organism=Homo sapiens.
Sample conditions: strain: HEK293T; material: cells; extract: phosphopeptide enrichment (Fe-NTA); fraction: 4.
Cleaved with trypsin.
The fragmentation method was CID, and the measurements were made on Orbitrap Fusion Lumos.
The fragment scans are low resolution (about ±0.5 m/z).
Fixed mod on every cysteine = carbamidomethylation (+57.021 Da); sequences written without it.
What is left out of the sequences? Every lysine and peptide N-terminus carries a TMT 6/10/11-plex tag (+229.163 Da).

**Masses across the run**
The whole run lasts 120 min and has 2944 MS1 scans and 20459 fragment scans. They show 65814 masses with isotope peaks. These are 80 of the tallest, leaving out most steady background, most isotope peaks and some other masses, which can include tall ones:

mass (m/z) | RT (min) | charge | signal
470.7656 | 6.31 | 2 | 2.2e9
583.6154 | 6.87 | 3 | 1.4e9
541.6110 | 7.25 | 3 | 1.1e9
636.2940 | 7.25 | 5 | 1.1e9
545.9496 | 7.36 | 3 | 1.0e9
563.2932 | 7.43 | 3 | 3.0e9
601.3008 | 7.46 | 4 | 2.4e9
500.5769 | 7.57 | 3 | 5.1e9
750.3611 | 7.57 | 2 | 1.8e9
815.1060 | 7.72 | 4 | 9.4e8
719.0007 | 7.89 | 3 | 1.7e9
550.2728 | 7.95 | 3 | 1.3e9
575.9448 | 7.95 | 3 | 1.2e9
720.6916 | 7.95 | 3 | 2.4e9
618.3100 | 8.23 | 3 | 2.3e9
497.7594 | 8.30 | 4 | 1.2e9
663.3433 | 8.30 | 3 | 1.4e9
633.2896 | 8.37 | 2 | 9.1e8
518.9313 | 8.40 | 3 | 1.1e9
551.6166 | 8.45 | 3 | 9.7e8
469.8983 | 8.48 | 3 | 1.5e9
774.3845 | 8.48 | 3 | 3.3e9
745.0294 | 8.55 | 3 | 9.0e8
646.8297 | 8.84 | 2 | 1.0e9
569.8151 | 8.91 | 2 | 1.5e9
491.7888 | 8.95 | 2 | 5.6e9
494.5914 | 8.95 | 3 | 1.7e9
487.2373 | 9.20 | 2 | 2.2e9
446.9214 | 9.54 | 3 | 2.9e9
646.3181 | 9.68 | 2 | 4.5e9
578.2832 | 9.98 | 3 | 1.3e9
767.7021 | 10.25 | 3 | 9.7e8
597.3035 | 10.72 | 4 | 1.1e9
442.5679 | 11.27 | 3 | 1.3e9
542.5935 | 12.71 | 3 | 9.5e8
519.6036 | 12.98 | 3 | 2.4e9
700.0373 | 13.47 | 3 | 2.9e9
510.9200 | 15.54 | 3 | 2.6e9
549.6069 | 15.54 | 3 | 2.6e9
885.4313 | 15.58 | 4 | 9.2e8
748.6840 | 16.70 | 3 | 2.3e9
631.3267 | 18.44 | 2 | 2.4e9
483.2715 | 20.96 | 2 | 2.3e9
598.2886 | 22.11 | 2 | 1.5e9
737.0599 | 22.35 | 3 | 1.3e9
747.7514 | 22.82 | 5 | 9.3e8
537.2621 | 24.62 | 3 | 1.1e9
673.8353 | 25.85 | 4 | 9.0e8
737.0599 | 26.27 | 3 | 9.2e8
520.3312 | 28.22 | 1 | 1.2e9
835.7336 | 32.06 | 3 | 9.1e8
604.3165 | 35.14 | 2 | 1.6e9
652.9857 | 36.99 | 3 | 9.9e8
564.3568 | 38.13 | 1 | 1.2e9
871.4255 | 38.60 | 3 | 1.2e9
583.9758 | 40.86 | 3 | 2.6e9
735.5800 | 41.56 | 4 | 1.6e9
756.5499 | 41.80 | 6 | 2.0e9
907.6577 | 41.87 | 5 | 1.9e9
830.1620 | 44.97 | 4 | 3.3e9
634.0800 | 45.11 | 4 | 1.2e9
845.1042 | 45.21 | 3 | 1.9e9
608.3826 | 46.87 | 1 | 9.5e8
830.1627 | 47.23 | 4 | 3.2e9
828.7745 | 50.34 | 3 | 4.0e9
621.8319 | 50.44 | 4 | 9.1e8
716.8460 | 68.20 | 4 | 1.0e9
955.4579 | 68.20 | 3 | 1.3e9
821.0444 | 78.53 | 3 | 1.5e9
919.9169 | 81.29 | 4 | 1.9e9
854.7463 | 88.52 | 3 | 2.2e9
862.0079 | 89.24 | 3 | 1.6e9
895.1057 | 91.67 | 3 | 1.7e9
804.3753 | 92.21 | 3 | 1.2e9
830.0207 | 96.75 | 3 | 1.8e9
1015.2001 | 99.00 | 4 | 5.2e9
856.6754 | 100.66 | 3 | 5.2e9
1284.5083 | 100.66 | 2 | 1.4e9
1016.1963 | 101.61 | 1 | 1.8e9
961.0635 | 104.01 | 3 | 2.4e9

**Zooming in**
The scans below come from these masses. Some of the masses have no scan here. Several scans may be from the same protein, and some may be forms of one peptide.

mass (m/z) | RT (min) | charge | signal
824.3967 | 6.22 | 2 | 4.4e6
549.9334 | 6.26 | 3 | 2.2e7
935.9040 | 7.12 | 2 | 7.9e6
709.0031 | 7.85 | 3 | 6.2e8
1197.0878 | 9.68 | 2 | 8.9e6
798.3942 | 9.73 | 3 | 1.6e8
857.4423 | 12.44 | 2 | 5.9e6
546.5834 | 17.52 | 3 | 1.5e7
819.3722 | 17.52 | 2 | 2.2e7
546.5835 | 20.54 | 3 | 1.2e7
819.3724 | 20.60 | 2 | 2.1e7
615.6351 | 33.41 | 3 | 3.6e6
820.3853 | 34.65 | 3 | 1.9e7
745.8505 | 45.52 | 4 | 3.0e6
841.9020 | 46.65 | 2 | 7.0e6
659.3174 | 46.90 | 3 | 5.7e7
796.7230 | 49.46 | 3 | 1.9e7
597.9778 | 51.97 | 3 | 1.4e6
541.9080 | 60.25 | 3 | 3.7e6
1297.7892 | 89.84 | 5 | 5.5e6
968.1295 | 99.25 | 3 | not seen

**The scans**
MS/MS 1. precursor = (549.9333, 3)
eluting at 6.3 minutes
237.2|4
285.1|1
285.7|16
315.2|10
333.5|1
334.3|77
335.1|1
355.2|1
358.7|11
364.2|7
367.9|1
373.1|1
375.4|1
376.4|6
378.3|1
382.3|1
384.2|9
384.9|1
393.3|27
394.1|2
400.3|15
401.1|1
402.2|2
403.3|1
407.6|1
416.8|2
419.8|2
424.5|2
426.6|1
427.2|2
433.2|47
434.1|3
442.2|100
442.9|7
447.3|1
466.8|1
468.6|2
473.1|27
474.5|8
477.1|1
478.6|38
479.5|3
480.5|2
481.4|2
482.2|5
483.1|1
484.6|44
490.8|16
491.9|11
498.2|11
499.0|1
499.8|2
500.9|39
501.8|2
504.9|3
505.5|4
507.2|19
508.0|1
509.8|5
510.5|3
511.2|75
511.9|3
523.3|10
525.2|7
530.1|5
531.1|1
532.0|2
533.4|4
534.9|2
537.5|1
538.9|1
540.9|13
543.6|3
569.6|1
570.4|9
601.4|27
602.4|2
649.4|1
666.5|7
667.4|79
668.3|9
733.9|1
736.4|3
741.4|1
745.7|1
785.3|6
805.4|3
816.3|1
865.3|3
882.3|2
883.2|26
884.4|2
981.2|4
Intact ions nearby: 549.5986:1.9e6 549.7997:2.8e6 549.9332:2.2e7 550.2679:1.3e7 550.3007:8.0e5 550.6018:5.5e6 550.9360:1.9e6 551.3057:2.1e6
Peak assignments:
237.2 → y2++
285.7 → y3++
315.2 → b4-H3PO4++
334.3 → y4++
358.7 → b5-H3PO4++
364.2 → b4++
376.4 → y1
442.2 → b6-H3PO4++
473.1 → y2
490.8 → b7-H3PO4++
504.9 → y7++
525.2 → a2
570.4 → y3
667.4 → y4
668.3 → y4 isotope
736.4 → y5-H3PO4
883.2 → b6-H3PO4
884.4 → b6-H3PO4 isotope
981.2 → b6
Call: S[Phospho]RSSSS[Phospho]PPPK, probability 50% or SRS[Phospho]SSS[Phospho]PPPK, probability 25% or SRSS[Phospho]SS[Phospho]PPPK, probability 20%
Localization is not certain.
Protein: Serine/arginine repetitive matrix protein 2 (SRRM2, Q9UQ35)

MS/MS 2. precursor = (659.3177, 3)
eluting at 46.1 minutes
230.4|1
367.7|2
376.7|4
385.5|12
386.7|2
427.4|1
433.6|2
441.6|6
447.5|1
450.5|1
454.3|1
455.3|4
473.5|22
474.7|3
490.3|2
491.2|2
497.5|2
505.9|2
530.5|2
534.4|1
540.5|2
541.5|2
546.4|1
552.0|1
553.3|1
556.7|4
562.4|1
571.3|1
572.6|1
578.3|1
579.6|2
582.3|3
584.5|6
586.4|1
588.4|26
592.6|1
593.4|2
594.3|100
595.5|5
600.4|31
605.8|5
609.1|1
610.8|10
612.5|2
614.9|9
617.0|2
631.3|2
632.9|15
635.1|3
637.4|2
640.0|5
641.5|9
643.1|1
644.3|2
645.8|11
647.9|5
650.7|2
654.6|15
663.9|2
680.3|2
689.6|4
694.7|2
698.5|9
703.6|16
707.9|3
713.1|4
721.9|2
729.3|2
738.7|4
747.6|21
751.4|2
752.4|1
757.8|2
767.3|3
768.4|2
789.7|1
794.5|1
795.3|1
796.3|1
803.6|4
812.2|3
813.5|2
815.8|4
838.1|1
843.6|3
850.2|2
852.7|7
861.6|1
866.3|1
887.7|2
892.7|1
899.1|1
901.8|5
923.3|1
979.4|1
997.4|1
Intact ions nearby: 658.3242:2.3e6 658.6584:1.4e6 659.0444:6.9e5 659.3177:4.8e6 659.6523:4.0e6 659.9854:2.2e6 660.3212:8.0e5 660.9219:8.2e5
Peak assignments:
433.6 → y7++
645.8 → y11-H2O++
654.6 → y12-H3PO4++ or y11++
703.6 → y12++
713.1 → b11++
747.6 → b12-H3PO4++
767.3 → b5
852.7 → b14-H3PO4++
Call: SSS[Phospho]PVTELASRS[Phospho]PIR, probability 55% or S[Phospho]SSPVTELASRS[Phospho]PIR, probability 25% or SS[Phospho]SPVTELASRS[Phospho]PIR, probability 15%
Localization is not certain.
Protein: Serine/arginine repetitive matrix protein 2 (SRRM2, Q9UQ35)

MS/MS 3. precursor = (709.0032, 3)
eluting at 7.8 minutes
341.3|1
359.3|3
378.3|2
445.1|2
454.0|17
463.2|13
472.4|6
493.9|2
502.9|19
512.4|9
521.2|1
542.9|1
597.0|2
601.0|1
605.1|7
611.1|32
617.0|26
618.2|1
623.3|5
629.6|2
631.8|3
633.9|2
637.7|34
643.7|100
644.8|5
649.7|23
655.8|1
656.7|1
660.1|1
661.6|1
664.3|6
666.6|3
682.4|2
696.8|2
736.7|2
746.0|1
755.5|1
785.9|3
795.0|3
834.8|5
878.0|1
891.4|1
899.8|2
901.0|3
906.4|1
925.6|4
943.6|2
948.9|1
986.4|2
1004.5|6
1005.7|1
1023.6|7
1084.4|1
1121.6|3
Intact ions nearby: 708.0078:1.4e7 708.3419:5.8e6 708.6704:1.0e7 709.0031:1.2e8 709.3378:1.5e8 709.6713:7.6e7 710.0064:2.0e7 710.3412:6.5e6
Peak assignments:
359.3 → y3
454.0 → y8-H3PO4++
493.9 → y8-H2O++
502.9 → y8++
512.4 → b5-H3PO4++
649.7 → b7-H2O++
834.8 → b10-H3PO4++
1004.5 → y8
1005.7 → y8 isotope
1023.6 → b5-H3PO4
1121.6 → b5
Call: VKS[Phospho]ST[Phospho]PPRQS[Phospho]PSR, probability 45% or VKS[Phospho]S[Phospho]TPPRQS[Phospho]PSR, probability 5% or VKSS[Phospho]T[Phospho]PPRQS[Phospho]PSR, probability 5% or VKS[Phospho]STPPRQS[Phospho]PS[Phospho]R, probability 5%
Localization is not certain.
Protein: Serine/arginine repetitive matrix protein 2 (SRRM2, Q9UQ35), if the peptide is right

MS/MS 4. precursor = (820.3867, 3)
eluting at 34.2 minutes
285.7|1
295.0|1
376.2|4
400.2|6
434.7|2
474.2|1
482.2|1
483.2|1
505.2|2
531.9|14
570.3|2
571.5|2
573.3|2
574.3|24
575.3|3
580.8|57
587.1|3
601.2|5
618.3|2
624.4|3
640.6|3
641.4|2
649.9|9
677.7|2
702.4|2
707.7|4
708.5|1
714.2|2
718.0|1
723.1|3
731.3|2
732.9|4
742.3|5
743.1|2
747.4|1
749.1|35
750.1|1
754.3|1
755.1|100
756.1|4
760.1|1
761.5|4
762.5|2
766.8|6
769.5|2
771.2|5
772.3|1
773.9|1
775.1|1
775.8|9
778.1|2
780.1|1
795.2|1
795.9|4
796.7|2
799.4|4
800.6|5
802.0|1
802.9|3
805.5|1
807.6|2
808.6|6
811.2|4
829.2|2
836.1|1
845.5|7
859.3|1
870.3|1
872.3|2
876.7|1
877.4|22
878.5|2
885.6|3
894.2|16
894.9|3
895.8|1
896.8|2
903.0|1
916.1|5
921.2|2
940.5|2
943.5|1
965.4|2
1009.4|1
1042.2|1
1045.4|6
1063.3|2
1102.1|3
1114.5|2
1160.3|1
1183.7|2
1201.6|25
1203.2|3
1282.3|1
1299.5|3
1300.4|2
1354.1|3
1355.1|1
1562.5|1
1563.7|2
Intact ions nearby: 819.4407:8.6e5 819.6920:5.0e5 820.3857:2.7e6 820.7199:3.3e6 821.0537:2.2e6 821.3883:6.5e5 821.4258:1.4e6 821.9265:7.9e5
Peak assignments:
376.2 → y1
400.2 → y5++
434.7 → y6-H3PO4++
531.9 → y8-H3PO4++ or y7++
574.3 → y3
580.8 → y8++
601.2 → b10-H3PO4++
624.4 → y9++
649.9 → b11-H3PO4++
707.7 → y10++
723.1 → y11-H3PO4++
742.3 → b5
766.8 → y12-H3PO4++
799.4 → y5
829.2 → b6
894.2 → b15-H3PO4++ or y14-NH3++
1063.3 → y7
1299.5 → b10
1300.4 → b10 isotope
1562.5 → b13-H3PO4
Call: LPQSSSSES[Phospho]SPPS[Phospho]PQPTK, probability 80% or LPQSSSSESS[Phospho]PPS[Phospho]PQPTK, probability 10%
Localization is not certain.
Protein: Serine/arginine repetitive matrix protein 2 (SRRM2, Q9UQ35)

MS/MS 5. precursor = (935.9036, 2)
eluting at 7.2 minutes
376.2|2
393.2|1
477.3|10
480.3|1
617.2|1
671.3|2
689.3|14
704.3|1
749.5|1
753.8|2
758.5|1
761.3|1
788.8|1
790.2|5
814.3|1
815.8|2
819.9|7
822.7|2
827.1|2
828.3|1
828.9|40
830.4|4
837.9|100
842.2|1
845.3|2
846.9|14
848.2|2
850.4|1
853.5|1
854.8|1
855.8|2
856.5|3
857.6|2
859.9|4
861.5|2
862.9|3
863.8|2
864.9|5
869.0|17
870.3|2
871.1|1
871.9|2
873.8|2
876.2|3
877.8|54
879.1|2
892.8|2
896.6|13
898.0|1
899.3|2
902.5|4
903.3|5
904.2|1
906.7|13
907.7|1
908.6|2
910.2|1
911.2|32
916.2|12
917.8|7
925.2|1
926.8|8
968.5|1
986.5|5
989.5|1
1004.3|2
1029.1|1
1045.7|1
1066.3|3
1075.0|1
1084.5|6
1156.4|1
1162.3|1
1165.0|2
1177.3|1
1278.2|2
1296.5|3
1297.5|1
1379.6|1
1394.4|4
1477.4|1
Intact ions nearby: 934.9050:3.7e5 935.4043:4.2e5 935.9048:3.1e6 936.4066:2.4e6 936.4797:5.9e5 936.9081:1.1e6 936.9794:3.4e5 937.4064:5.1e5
Peak assignments:
477.3 → y2
689.3 → y4
830.4 → b6-H2O
856.5 → y5
857.6 → y5 isotope
926.8 → prec-H2O++
1084.5 → b8-H3PO4
1156.4 → y9-H3PO4
1296.5 → b10-H3PO4
1297.5 → b10-H3PO4 isotope
1394.4 → b10
Call: YSHSGSS[Phospho]S[Phospho]PDTK, probability 55% or YSHSGS[Phospho]SS[Phospho]PDTK, probability 25% or YSHS[Phospho]GSSS[Phospho]PDTK, probability 15%
Localization is not certain.
Protein: Serine/arginine repetitive matrix protein 2 (SRRM2, Q9UQ35)

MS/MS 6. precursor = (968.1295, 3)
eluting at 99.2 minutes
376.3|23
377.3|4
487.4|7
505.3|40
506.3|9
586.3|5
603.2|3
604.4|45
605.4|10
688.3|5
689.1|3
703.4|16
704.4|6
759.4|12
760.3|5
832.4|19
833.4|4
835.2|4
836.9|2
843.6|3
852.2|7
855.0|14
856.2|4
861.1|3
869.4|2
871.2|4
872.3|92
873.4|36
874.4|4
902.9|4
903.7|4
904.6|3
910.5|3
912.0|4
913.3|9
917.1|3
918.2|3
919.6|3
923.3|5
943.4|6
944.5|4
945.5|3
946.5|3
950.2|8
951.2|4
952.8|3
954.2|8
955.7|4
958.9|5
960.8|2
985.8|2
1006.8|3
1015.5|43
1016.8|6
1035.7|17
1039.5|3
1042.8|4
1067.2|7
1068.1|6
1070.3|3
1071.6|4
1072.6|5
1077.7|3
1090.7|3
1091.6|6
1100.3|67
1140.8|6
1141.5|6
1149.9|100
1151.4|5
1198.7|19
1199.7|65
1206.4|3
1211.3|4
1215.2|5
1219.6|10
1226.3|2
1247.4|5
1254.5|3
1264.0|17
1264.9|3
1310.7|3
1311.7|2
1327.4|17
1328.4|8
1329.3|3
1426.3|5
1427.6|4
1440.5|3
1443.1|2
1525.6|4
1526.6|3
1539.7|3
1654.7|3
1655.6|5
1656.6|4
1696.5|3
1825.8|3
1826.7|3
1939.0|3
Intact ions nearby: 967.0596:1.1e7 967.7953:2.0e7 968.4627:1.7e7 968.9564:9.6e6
Peak assignments:
376.3 → y1
377.3 → y1 isotope
505.3 → y2
506.3 → y2 isotope
586.3 → y3-H2O
604.4 → y3
605.4 → y3 isotope
688.3 → b4
689.1 → b4 isotope
703.4 → y4
704.4 → y4 isotope
759.4 → b5
760.3 → b5 isotope
832.4 → y5
833.4 → y5 isotope
872.3 → b6
873.4 → b6 isotope
913.3 → b14++
946.5 → y6-NH3
1015.5 → y15++
1035.7 → b16++
1100.3 → b17++
1149.9 → b18++ or b19-H3PO4++
1219.6 → b9-H2O
1264.0 → b20++
1825.8 → b14
1826.7 → b14 isotope
Call: EQNSALPTS[Phospho]SQDEELMEVVEK picked at isotope +1, probability 55% or EQNSALPTSS[Phospho]QDEELMEVVEK picked at isotope +1, probability 35% or EQNSALPT[Phospho]SSQDEELMEVVEK picked at isotope +1, probability 10%
Localization is not certain.
Protein: Serine/arginine repetitive matrix protein 2 (SRRM2, Q9UQ35)

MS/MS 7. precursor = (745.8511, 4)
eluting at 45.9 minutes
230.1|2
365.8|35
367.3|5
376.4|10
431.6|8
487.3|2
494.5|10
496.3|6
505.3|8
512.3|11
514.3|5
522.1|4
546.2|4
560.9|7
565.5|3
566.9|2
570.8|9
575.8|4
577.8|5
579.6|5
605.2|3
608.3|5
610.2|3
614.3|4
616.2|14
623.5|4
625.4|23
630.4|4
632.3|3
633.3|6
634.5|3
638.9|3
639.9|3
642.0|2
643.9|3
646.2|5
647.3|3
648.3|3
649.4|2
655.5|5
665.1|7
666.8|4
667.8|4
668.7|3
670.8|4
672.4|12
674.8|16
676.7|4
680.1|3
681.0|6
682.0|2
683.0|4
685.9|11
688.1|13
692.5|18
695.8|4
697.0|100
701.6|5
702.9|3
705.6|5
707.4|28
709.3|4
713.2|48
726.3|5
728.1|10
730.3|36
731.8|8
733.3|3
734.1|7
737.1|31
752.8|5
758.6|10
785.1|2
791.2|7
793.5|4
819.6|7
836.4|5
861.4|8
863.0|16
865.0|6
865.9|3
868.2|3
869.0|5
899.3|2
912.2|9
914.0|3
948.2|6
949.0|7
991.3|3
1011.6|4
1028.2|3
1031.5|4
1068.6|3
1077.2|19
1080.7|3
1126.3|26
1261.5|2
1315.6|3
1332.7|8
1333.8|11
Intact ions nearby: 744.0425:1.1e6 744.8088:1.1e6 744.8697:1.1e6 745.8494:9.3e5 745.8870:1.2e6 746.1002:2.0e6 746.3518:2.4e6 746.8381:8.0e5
Peak assignments:
365.8 → y4++
376.4 → y1
494.5 → y6++
505.3 → y2
512.3 → b3-H3PO4
570.8 → b9-H3PO4++
707.4 → b4
730.3 → y4
861.4 → b6
863.0 → y11-H2O++
865.0 → b13-H3PO4++
1077.2 → b16-H3PO4++
1126.3 → b16++
Call: AQT[Phospho]PPGPS[Phospho]LSGSKS[Phospho]PCPQEK, probability 35% or AQT[Phospho]PPGPSLSGS[Phospho]KS[Phospho]PCPQEK, probability 30% or AQT[Phospho]PPGPSLS[Phospho]GSKS[Phospho]PCPQEK, probability 25%
Localization is not certain.
Protein: Serine/arginine repetitive matrix protein 2 (SRRM2, Q9UQ35)

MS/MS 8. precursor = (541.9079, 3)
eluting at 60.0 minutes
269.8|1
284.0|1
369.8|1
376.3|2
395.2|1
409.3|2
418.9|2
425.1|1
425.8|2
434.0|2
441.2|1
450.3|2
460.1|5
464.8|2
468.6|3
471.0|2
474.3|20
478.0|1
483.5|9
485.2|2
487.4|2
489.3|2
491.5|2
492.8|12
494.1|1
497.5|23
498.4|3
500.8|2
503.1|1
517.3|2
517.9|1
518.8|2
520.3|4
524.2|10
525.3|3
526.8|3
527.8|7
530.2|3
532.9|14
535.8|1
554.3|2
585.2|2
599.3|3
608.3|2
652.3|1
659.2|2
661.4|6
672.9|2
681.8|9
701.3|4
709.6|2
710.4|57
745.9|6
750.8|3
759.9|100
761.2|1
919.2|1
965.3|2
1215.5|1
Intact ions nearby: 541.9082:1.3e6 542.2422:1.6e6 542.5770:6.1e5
Peak assignments:
418.9 → b6++
474.3 → b7-H2O++
483.5 → b7++
526.8 → b8++
554.3 → y5-H2O
585.2 → b3
599.3 → b9-H2O++
608.3 → b9++
659.2 → y6
661.4 → b11-H3PO4++
672.9 → b10-H2O++
681.8 → b10++
701.3 → b11-H2O++
710.4 → b11++
750.8 → b12-H2O++
759.9 → b12++
965.3 → b7
Call: SST[Phospho]PPGESYFGVS, probability 40% or SS[Phospho]TPPGESYFGVS, probability 25% or S[Phospho]STPPGESYFGVS, probability 20%
Localization is not certain.
Protein: Serine/arginine repetitive matrix protein 2 (SRRM2, Q9UQ35)

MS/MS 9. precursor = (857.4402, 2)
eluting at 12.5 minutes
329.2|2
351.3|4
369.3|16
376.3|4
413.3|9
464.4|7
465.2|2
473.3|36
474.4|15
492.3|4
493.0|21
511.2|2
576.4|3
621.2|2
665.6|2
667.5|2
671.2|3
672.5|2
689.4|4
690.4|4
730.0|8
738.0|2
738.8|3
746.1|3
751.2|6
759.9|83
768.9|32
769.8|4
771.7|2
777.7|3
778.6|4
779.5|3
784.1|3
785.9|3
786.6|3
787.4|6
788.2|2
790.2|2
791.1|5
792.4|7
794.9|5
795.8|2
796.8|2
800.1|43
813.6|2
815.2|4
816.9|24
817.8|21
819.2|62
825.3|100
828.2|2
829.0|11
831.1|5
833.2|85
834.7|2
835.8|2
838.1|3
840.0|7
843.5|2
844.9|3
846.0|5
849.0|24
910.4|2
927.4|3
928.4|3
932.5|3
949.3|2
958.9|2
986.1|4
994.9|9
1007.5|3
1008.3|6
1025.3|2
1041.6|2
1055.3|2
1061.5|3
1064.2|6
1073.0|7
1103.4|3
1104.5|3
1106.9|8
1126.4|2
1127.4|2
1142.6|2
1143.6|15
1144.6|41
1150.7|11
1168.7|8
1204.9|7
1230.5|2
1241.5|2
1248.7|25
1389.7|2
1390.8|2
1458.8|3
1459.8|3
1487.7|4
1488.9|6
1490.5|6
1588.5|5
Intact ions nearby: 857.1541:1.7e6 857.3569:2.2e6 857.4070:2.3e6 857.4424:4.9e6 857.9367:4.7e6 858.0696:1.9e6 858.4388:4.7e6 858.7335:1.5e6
Peak assignments:
473.3 → y2
474.4 → y2 isotope
493.0 → b7++
730.0 → y4
1143.6 → b9-H3PO4 or y9-H2O
1230.5 → y10-H3PO4
1241.5 → b9
Call: RS[Phospho]LSGSSPCPK, probability 65% or RSLS[Phospho]GSSPCPK, probability 5%
Localization is not certain.
Protein: Serine/arginine repetitive matrix protein 2 (SRRM2, Q9UQ35), if the peptide is right

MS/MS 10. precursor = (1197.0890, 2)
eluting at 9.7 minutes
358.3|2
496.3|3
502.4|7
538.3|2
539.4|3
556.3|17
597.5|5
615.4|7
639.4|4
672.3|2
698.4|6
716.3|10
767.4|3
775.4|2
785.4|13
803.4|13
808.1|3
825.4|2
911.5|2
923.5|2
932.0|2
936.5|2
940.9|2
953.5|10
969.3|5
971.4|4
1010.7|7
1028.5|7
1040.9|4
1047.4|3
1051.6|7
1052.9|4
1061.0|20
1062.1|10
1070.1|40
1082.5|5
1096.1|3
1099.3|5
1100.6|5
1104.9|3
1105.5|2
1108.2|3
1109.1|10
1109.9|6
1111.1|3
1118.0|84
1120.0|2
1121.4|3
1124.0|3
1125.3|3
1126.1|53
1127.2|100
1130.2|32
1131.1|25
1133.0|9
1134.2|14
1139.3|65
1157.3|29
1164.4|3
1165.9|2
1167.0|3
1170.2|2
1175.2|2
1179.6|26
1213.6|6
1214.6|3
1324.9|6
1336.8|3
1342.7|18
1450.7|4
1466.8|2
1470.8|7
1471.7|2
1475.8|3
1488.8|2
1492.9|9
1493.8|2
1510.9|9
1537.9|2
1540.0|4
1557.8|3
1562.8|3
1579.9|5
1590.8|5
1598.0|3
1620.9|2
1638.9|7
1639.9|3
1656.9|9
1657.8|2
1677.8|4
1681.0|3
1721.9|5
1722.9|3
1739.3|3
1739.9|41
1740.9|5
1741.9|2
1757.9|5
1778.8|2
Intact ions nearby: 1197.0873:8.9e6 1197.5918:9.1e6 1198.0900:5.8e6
Peak assignments:
358.3 → b1
502.4 → b3
538.3 → y4-H2O
539.4 → y4-NH3
556.3 → y4
597.5 → b4-H2O
615.4 → b4
639.4 → y5-H3PO4
698.4 → b5-H2O
716.3 → b5
775.4 → a6
785.4 → b6-H2O
803.4 → b6
825.4 → y7-H3PO4
923.5 → y7
953.5 → y8-H3PO4
1028.5 → b8
1051.6 → y8
1061.0 → b18-H3PO4++
1213.6 → b10
1214.6 → b10 isotope
1342.7 → b11
1470.8 → b12
1471.7 → b12 isotope
1492.9 → y13-H3PO4
1493.8 → y13-H3PO4 isotope
1557.8 → b13
1579.9 → y14-H3PO4
1590.8 → y13
1638.9 → b14-H2O
1656.9 → b14
1657.8 → b14 isotope
1677.8 → y14
1681.0 → y15-H3PO4
1739.9 → b15-H3PO4
1740.9 → b15-H3PO4 isotope
1778.8 → y15
Call: QGSITSPQANEQSVT[Phospho]PQRR, probability 99%
Protein: Serine/arginine repetitive matrix protein 2 (SRRM2, Q9UQ35)

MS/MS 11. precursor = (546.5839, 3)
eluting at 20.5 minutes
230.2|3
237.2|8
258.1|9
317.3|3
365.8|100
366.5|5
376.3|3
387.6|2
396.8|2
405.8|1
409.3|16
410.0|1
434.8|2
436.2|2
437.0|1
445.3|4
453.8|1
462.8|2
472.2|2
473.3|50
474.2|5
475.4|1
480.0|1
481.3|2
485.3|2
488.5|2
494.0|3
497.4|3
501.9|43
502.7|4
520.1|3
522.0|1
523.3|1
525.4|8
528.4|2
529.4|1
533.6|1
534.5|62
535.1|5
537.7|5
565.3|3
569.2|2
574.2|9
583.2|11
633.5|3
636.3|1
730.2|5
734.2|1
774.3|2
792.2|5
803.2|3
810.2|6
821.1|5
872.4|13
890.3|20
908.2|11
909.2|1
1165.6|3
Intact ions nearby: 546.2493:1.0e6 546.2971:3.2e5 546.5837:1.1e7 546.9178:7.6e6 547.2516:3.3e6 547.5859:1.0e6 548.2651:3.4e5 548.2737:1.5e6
Peak assignments:
237.2 → y2++
317.3 → y3++
365.8 → y4++
376.3 → y1
409.3 → y5++
473.3 → y2
474.2 → y2 isotope
481.3 → y7++
494.0 → b7-H2O++
534.5 → b8-H3PO4++
574.2 → b8-H2O++
583.2 → b8++
730.2 → y4
803.2 → b5-H2O
810.2 → b6-H3PO4
821.1 → b5
890.3 → b6-H2O
908.2 → b6
909.2 → b6 isotope
1165.6 → b8
Call: S[Phospho]LS[Phospho]GSSPCPK, probability 95%
Protein: Serine/arginine repetitive matrix protein 2 (SRRM2, Q9UQ35)

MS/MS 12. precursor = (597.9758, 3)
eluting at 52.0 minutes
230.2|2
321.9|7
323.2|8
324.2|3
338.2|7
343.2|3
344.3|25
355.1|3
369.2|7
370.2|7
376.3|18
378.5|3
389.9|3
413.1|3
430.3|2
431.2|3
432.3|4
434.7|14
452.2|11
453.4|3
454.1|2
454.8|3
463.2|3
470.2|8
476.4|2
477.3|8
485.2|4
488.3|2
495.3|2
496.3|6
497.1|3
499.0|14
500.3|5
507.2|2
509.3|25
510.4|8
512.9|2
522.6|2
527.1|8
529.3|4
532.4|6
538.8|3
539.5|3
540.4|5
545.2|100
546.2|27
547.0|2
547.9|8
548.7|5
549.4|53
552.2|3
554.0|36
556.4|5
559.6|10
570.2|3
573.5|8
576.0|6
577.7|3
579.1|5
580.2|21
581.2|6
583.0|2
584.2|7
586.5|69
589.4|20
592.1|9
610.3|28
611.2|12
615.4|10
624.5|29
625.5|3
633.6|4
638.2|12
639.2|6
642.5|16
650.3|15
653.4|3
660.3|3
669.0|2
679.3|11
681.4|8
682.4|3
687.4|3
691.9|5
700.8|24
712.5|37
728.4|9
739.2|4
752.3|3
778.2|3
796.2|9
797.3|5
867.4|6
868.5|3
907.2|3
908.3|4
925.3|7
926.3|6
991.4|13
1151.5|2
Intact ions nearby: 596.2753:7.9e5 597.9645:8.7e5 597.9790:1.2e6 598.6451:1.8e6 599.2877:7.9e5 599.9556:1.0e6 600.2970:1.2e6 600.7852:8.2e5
Peak assignments:
369.2 → y3
432.3 → b2
499.0 → b7++
509.3 → y5-H2O
510.4 → y5-H2O isotope
545.2 → b3
546.2 → b3 isotope
610.3 → y6
611.2 → y6 isotope
615.4 → y12-H2O++
624.5 → y12++ or b10-H2O++
642.5 → b4
681.4 → y7
682.4 → y7 isotope
712.5 → b12++
796.2 → y8
797.3 → y8 isotope
867.4 → b6
868.5 → b6 isotope
925.3 → y9
Call: MALPPQEDAT[Dehydrated]ASPPR, probability 55% or MALPPQEDATAS[Dehydrated]PPR, probability 25% or MALPPQED[Dehydrated]ATASPPR, probability 5%
Localization is not certain.
Protein: Serine/arginine repetitive matrix protein 2 (SRRM2, Q9UQ35)

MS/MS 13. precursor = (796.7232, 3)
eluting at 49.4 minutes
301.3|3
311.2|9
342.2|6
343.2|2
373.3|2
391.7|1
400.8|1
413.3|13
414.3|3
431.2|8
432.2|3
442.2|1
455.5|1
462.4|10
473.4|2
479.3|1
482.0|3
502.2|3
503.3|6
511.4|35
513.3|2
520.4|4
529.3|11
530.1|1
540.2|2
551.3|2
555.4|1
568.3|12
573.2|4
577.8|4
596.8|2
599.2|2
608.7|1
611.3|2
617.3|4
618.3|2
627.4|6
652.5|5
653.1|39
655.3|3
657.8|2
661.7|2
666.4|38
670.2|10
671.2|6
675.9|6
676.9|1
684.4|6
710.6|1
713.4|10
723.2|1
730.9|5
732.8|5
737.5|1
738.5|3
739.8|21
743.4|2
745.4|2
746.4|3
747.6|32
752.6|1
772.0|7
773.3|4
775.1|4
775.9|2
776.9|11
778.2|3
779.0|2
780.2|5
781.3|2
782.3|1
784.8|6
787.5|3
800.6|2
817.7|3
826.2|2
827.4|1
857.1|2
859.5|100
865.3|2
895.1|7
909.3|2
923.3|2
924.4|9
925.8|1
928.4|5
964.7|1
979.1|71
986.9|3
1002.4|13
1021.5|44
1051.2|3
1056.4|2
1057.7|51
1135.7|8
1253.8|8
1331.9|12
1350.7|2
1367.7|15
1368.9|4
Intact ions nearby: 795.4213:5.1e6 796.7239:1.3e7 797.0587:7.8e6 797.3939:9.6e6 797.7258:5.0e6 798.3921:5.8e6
Peak assignments:
301.3 → b1
373.3 → y3
462.4 → y9-H3PO4++
503.3 → b3
511.4 → y9++
529.3 → b8++
540.2 → y4
568.3 → y10++
627.4 → b10++
666.4 → y12++
684.4 → b11++
713.4 → b5
730.9 → y13++
800.6 → b6
924.4 → y8
1021.5 → y9
1057.7 → b8
1135.7 → y10
1253.8 → b10
1331.9 → y12
1367.7 → b11
1368.9 → b11 isotope
Call: ATTPLSQEPVNPPSEAS[Phospho]PTR, probability 95%
Protein: Serine/arginine repetitive matrix protein 2 (SRRM2, Q9UQ35)

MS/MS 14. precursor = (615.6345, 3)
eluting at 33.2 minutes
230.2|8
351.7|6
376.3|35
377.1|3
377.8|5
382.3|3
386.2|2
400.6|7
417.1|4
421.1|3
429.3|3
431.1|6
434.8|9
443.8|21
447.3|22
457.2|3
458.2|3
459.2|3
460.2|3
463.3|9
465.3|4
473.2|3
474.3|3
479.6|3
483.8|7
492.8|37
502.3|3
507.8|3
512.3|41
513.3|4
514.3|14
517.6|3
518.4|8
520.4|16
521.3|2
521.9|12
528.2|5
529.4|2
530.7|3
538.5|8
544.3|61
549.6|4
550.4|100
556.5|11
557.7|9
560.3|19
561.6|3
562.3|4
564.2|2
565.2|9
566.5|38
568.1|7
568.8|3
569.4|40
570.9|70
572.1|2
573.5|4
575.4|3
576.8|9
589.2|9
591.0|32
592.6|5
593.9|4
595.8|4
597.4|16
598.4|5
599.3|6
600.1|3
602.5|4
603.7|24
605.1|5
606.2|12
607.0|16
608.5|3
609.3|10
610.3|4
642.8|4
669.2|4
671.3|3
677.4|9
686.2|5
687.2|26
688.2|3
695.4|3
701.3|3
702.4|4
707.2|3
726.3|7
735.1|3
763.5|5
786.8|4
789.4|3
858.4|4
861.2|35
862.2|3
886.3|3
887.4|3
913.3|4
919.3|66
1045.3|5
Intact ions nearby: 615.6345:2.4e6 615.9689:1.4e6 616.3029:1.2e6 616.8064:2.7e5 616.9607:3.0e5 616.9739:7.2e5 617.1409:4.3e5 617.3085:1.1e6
Peak assignments:
376.3 → y1
377.1 → y1 isotope
429.3 → b2
463.3 → y2
492.8 → y7++
512.3 → b3-H3PO4
513.3 → b3-H3PO4 isotope
514.3 → b8-H2O++
520.4 → y3
569.4 → y10-H3PO4++ or y9++
570.9 → b9-H2O++
589.2 → y4-H3PO4
609.3 → b4-H3PO4 or y10-H2O++
687.2 → y4
688.2 → y4 isotope
702.4 → y5-H3PO4
707.2 → b4
789.4 → y6-H3PO4
861.2 → b6
862.2 → b6 isotope
1045.3 → b8
Call: AQT[Phospho]PPGPSLS[Phospho]GSK, probability 98%
Protein: Serine/arginine repetitive matrix protein 2 (SRRM2, Q9UQ35)

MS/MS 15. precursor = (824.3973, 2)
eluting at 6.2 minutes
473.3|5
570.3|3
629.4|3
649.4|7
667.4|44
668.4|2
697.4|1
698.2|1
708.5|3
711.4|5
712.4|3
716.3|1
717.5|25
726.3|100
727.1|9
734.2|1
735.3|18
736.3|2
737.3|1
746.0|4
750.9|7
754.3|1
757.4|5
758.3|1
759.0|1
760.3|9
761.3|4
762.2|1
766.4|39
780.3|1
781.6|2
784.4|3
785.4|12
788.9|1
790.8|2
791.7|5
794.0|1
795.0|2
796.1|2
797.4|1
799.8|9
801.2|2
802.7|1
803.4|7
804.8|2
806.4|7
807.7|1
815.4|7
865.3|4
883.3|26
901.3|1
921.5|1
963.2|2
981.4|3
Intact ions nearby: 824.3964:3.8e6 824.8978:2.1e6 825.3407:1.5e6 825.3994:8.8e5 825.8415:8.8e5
Peak assignments:
473.3 → y2
570.3 → y3
629.4 → b4-H3PO4
649.4 → y4-H2O
667.4 → y4
668.4 → y4 isotope
815.4 → prec-H2O++
883.3 → b6-H3PO4
981.4 → b6
Call: S[Phospho]RSSSS[Phospho]PPPK, probability 35% or SRS[Phospho]SSS[Phospho]PPPK, probability 30% or SRSS[Phospho]SS[Phospho]PPPK, probability 25%
Localization is not certain.
Protein: Serine/arginine repetitive matrix protein 2 (SRRM2, Q9UQ35)

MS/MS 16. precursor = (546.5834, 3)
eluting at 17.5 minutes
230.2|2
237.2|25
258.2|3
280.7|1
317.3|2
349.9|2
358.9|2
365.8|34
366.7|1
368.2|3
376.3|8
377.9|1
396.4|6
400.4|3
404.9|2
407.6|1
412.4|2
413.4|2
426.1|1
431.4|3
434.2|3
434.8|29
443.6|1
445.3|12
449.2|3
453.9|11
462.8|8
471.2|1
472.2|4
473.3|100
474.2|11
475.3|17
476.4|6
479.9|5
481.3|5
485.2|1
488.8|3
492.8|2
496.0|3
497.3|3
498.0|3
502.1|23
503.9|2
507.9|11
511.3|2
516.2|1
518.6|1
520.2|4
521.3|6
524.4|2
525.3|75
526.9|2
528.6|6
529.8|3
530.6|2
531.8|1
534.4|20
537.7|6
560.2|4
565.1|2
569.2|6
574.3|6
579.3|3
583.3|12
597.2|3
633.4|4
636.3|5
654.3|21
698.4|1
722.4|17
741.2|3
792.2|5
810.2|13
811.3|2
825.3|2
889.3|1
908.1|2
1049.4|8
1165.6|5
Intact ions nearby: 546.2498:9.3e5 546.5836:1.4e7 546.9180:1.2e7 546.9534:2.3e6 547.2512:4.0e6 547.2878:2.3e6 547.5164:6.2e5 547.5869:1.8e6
Same precursor as scan 11, but 3 min earlier. A modification may sit on another residue here, which would move the fragments between the two sites. Shared peaks include that scan's b8, y1, y2, y2++ and y4++.
Peak assignments:
237.2 → y2++
365.8 → y4++
376.3 → y1
400.4 → y5-H3PO4++
412.4 → b2-H3PO4
449.2 → y5++
472.2 → y7-H3PO4++
473.3 → y2
474.2 → y2 isotope
492.8 → y6++
521.3 → y7++
534.4 → b8-H3PO4++
569.2 → a3
579.3 → b3-H2O
597.2 → b3
633.4 → y3
636.3 → b4-H2O
654.3 → b4
741.2 → b5
810.2 → b6-H3PO4
811.3 → b6-H3PO4 isotope
1165.6 → b8
Call: S[Phospho]LSGSS[Phospho]PCPK, probability 85% or SLS[Phospho]GSS[Phospho]PCPK, probability 10%
Localization is not certain.
Protein: Serine/arginine repetitive matrix protein 2 (SRRM2, Q9UQ35)

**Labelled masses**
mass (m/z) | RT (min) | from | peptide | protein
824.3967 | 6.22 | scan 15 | S[Phospho]RSSSS[Phospho]PPPK (site uncertain) | SRRM2
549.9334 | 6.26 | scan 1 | S[Phospho]RSSSS[Phospho]PPPK (site uncertain) | SRRM2
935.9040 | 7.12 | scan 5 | YSHSGSS[Phospho]S[Phospho]PDTK (site uncertain) | SRRM2
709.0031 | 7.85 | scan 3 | VKS[Phospho]ST[Phospho]PPRQS[Phospho]PSR (only a guess) | SRRM2, if the peptide is right
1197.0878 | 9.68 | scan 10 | QGSITSPQANEQSVT[Phospho]PQRR | SRRM2
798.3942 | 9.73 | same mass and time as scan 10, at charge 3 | QGSITSPQANEQSVT[Phospho]PQRR | SRRM2
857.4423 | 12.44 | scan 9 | RS[Phospho]LSGSSPCPK (uncertain) | SRRM2, if the peptide is right
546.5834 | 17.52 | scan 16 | S[Phospho]LSGSS[Phospho]PCPK (site uncertain) | SRRM2
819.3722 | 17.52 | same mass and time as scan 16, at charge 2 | S[Phospho]LSGSS[Phospho]PCPK (site uncertain) | SRRM2
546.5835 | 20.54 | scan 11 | S[Phospho]LS[Phospho]GSSPCPK | SRRM2
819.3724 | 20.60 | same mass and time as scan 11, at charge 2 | S[Phospho]LS[Phospho]GSSPCPK | SRRM2
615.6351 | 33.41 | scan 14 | AQT[Phospho]PPGPSLS[Phospho]GSK | SRRM2
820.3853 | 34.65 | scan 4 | LPQSSSSES[Phospho]SPPS[Phospho]PQPTK (site uncertain) | SRRM2
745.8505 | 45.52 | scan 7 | AQT[Phospho]PPGPS[Phospho]LSGSKS[Phospho]PCPQEK (site uncertain) | SRRM2
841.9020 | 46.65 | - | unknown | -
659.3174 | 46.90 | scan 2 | SSS[Phospho]PVTELASRS[Phospho]PIR (site uncertain) | SRRM2
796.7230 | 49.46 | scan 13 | ATTPLSQEPVNPPSEAS[Phospho]PTR | SRRM2
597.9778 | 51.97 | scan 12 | MALPPQEDAT[Dehydrated]ASPPR (site uncertain) | SRRM2
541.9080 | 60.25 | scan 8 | SST[Phospho]PPGESYFGVS (site uncertain) | SRRM2
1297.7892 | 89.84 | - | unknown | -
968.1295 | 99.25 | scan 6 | EQNSALPTS[Phospho]SQDEELMEVVEK picked at isotope +1 (site uncertain) | SRRM2

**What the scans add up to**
- Scans 1, 2, 4, 5, 6, 7, 8, 10, 11, 12, 13, 14, 15 and 16: 12 peptides of Serine/arginine repetitive matrix protein 2 (SRRM2, Q9UQ35). These scans cover residues 382-401, 412-429, 778-787, 815-824, 852-870, 967-978, 1001-1020, 1041-1053, 1101-1115, 1168-1182 and 1224-1244 of its 2752 residues. Scans 3 and 9 may belong here too.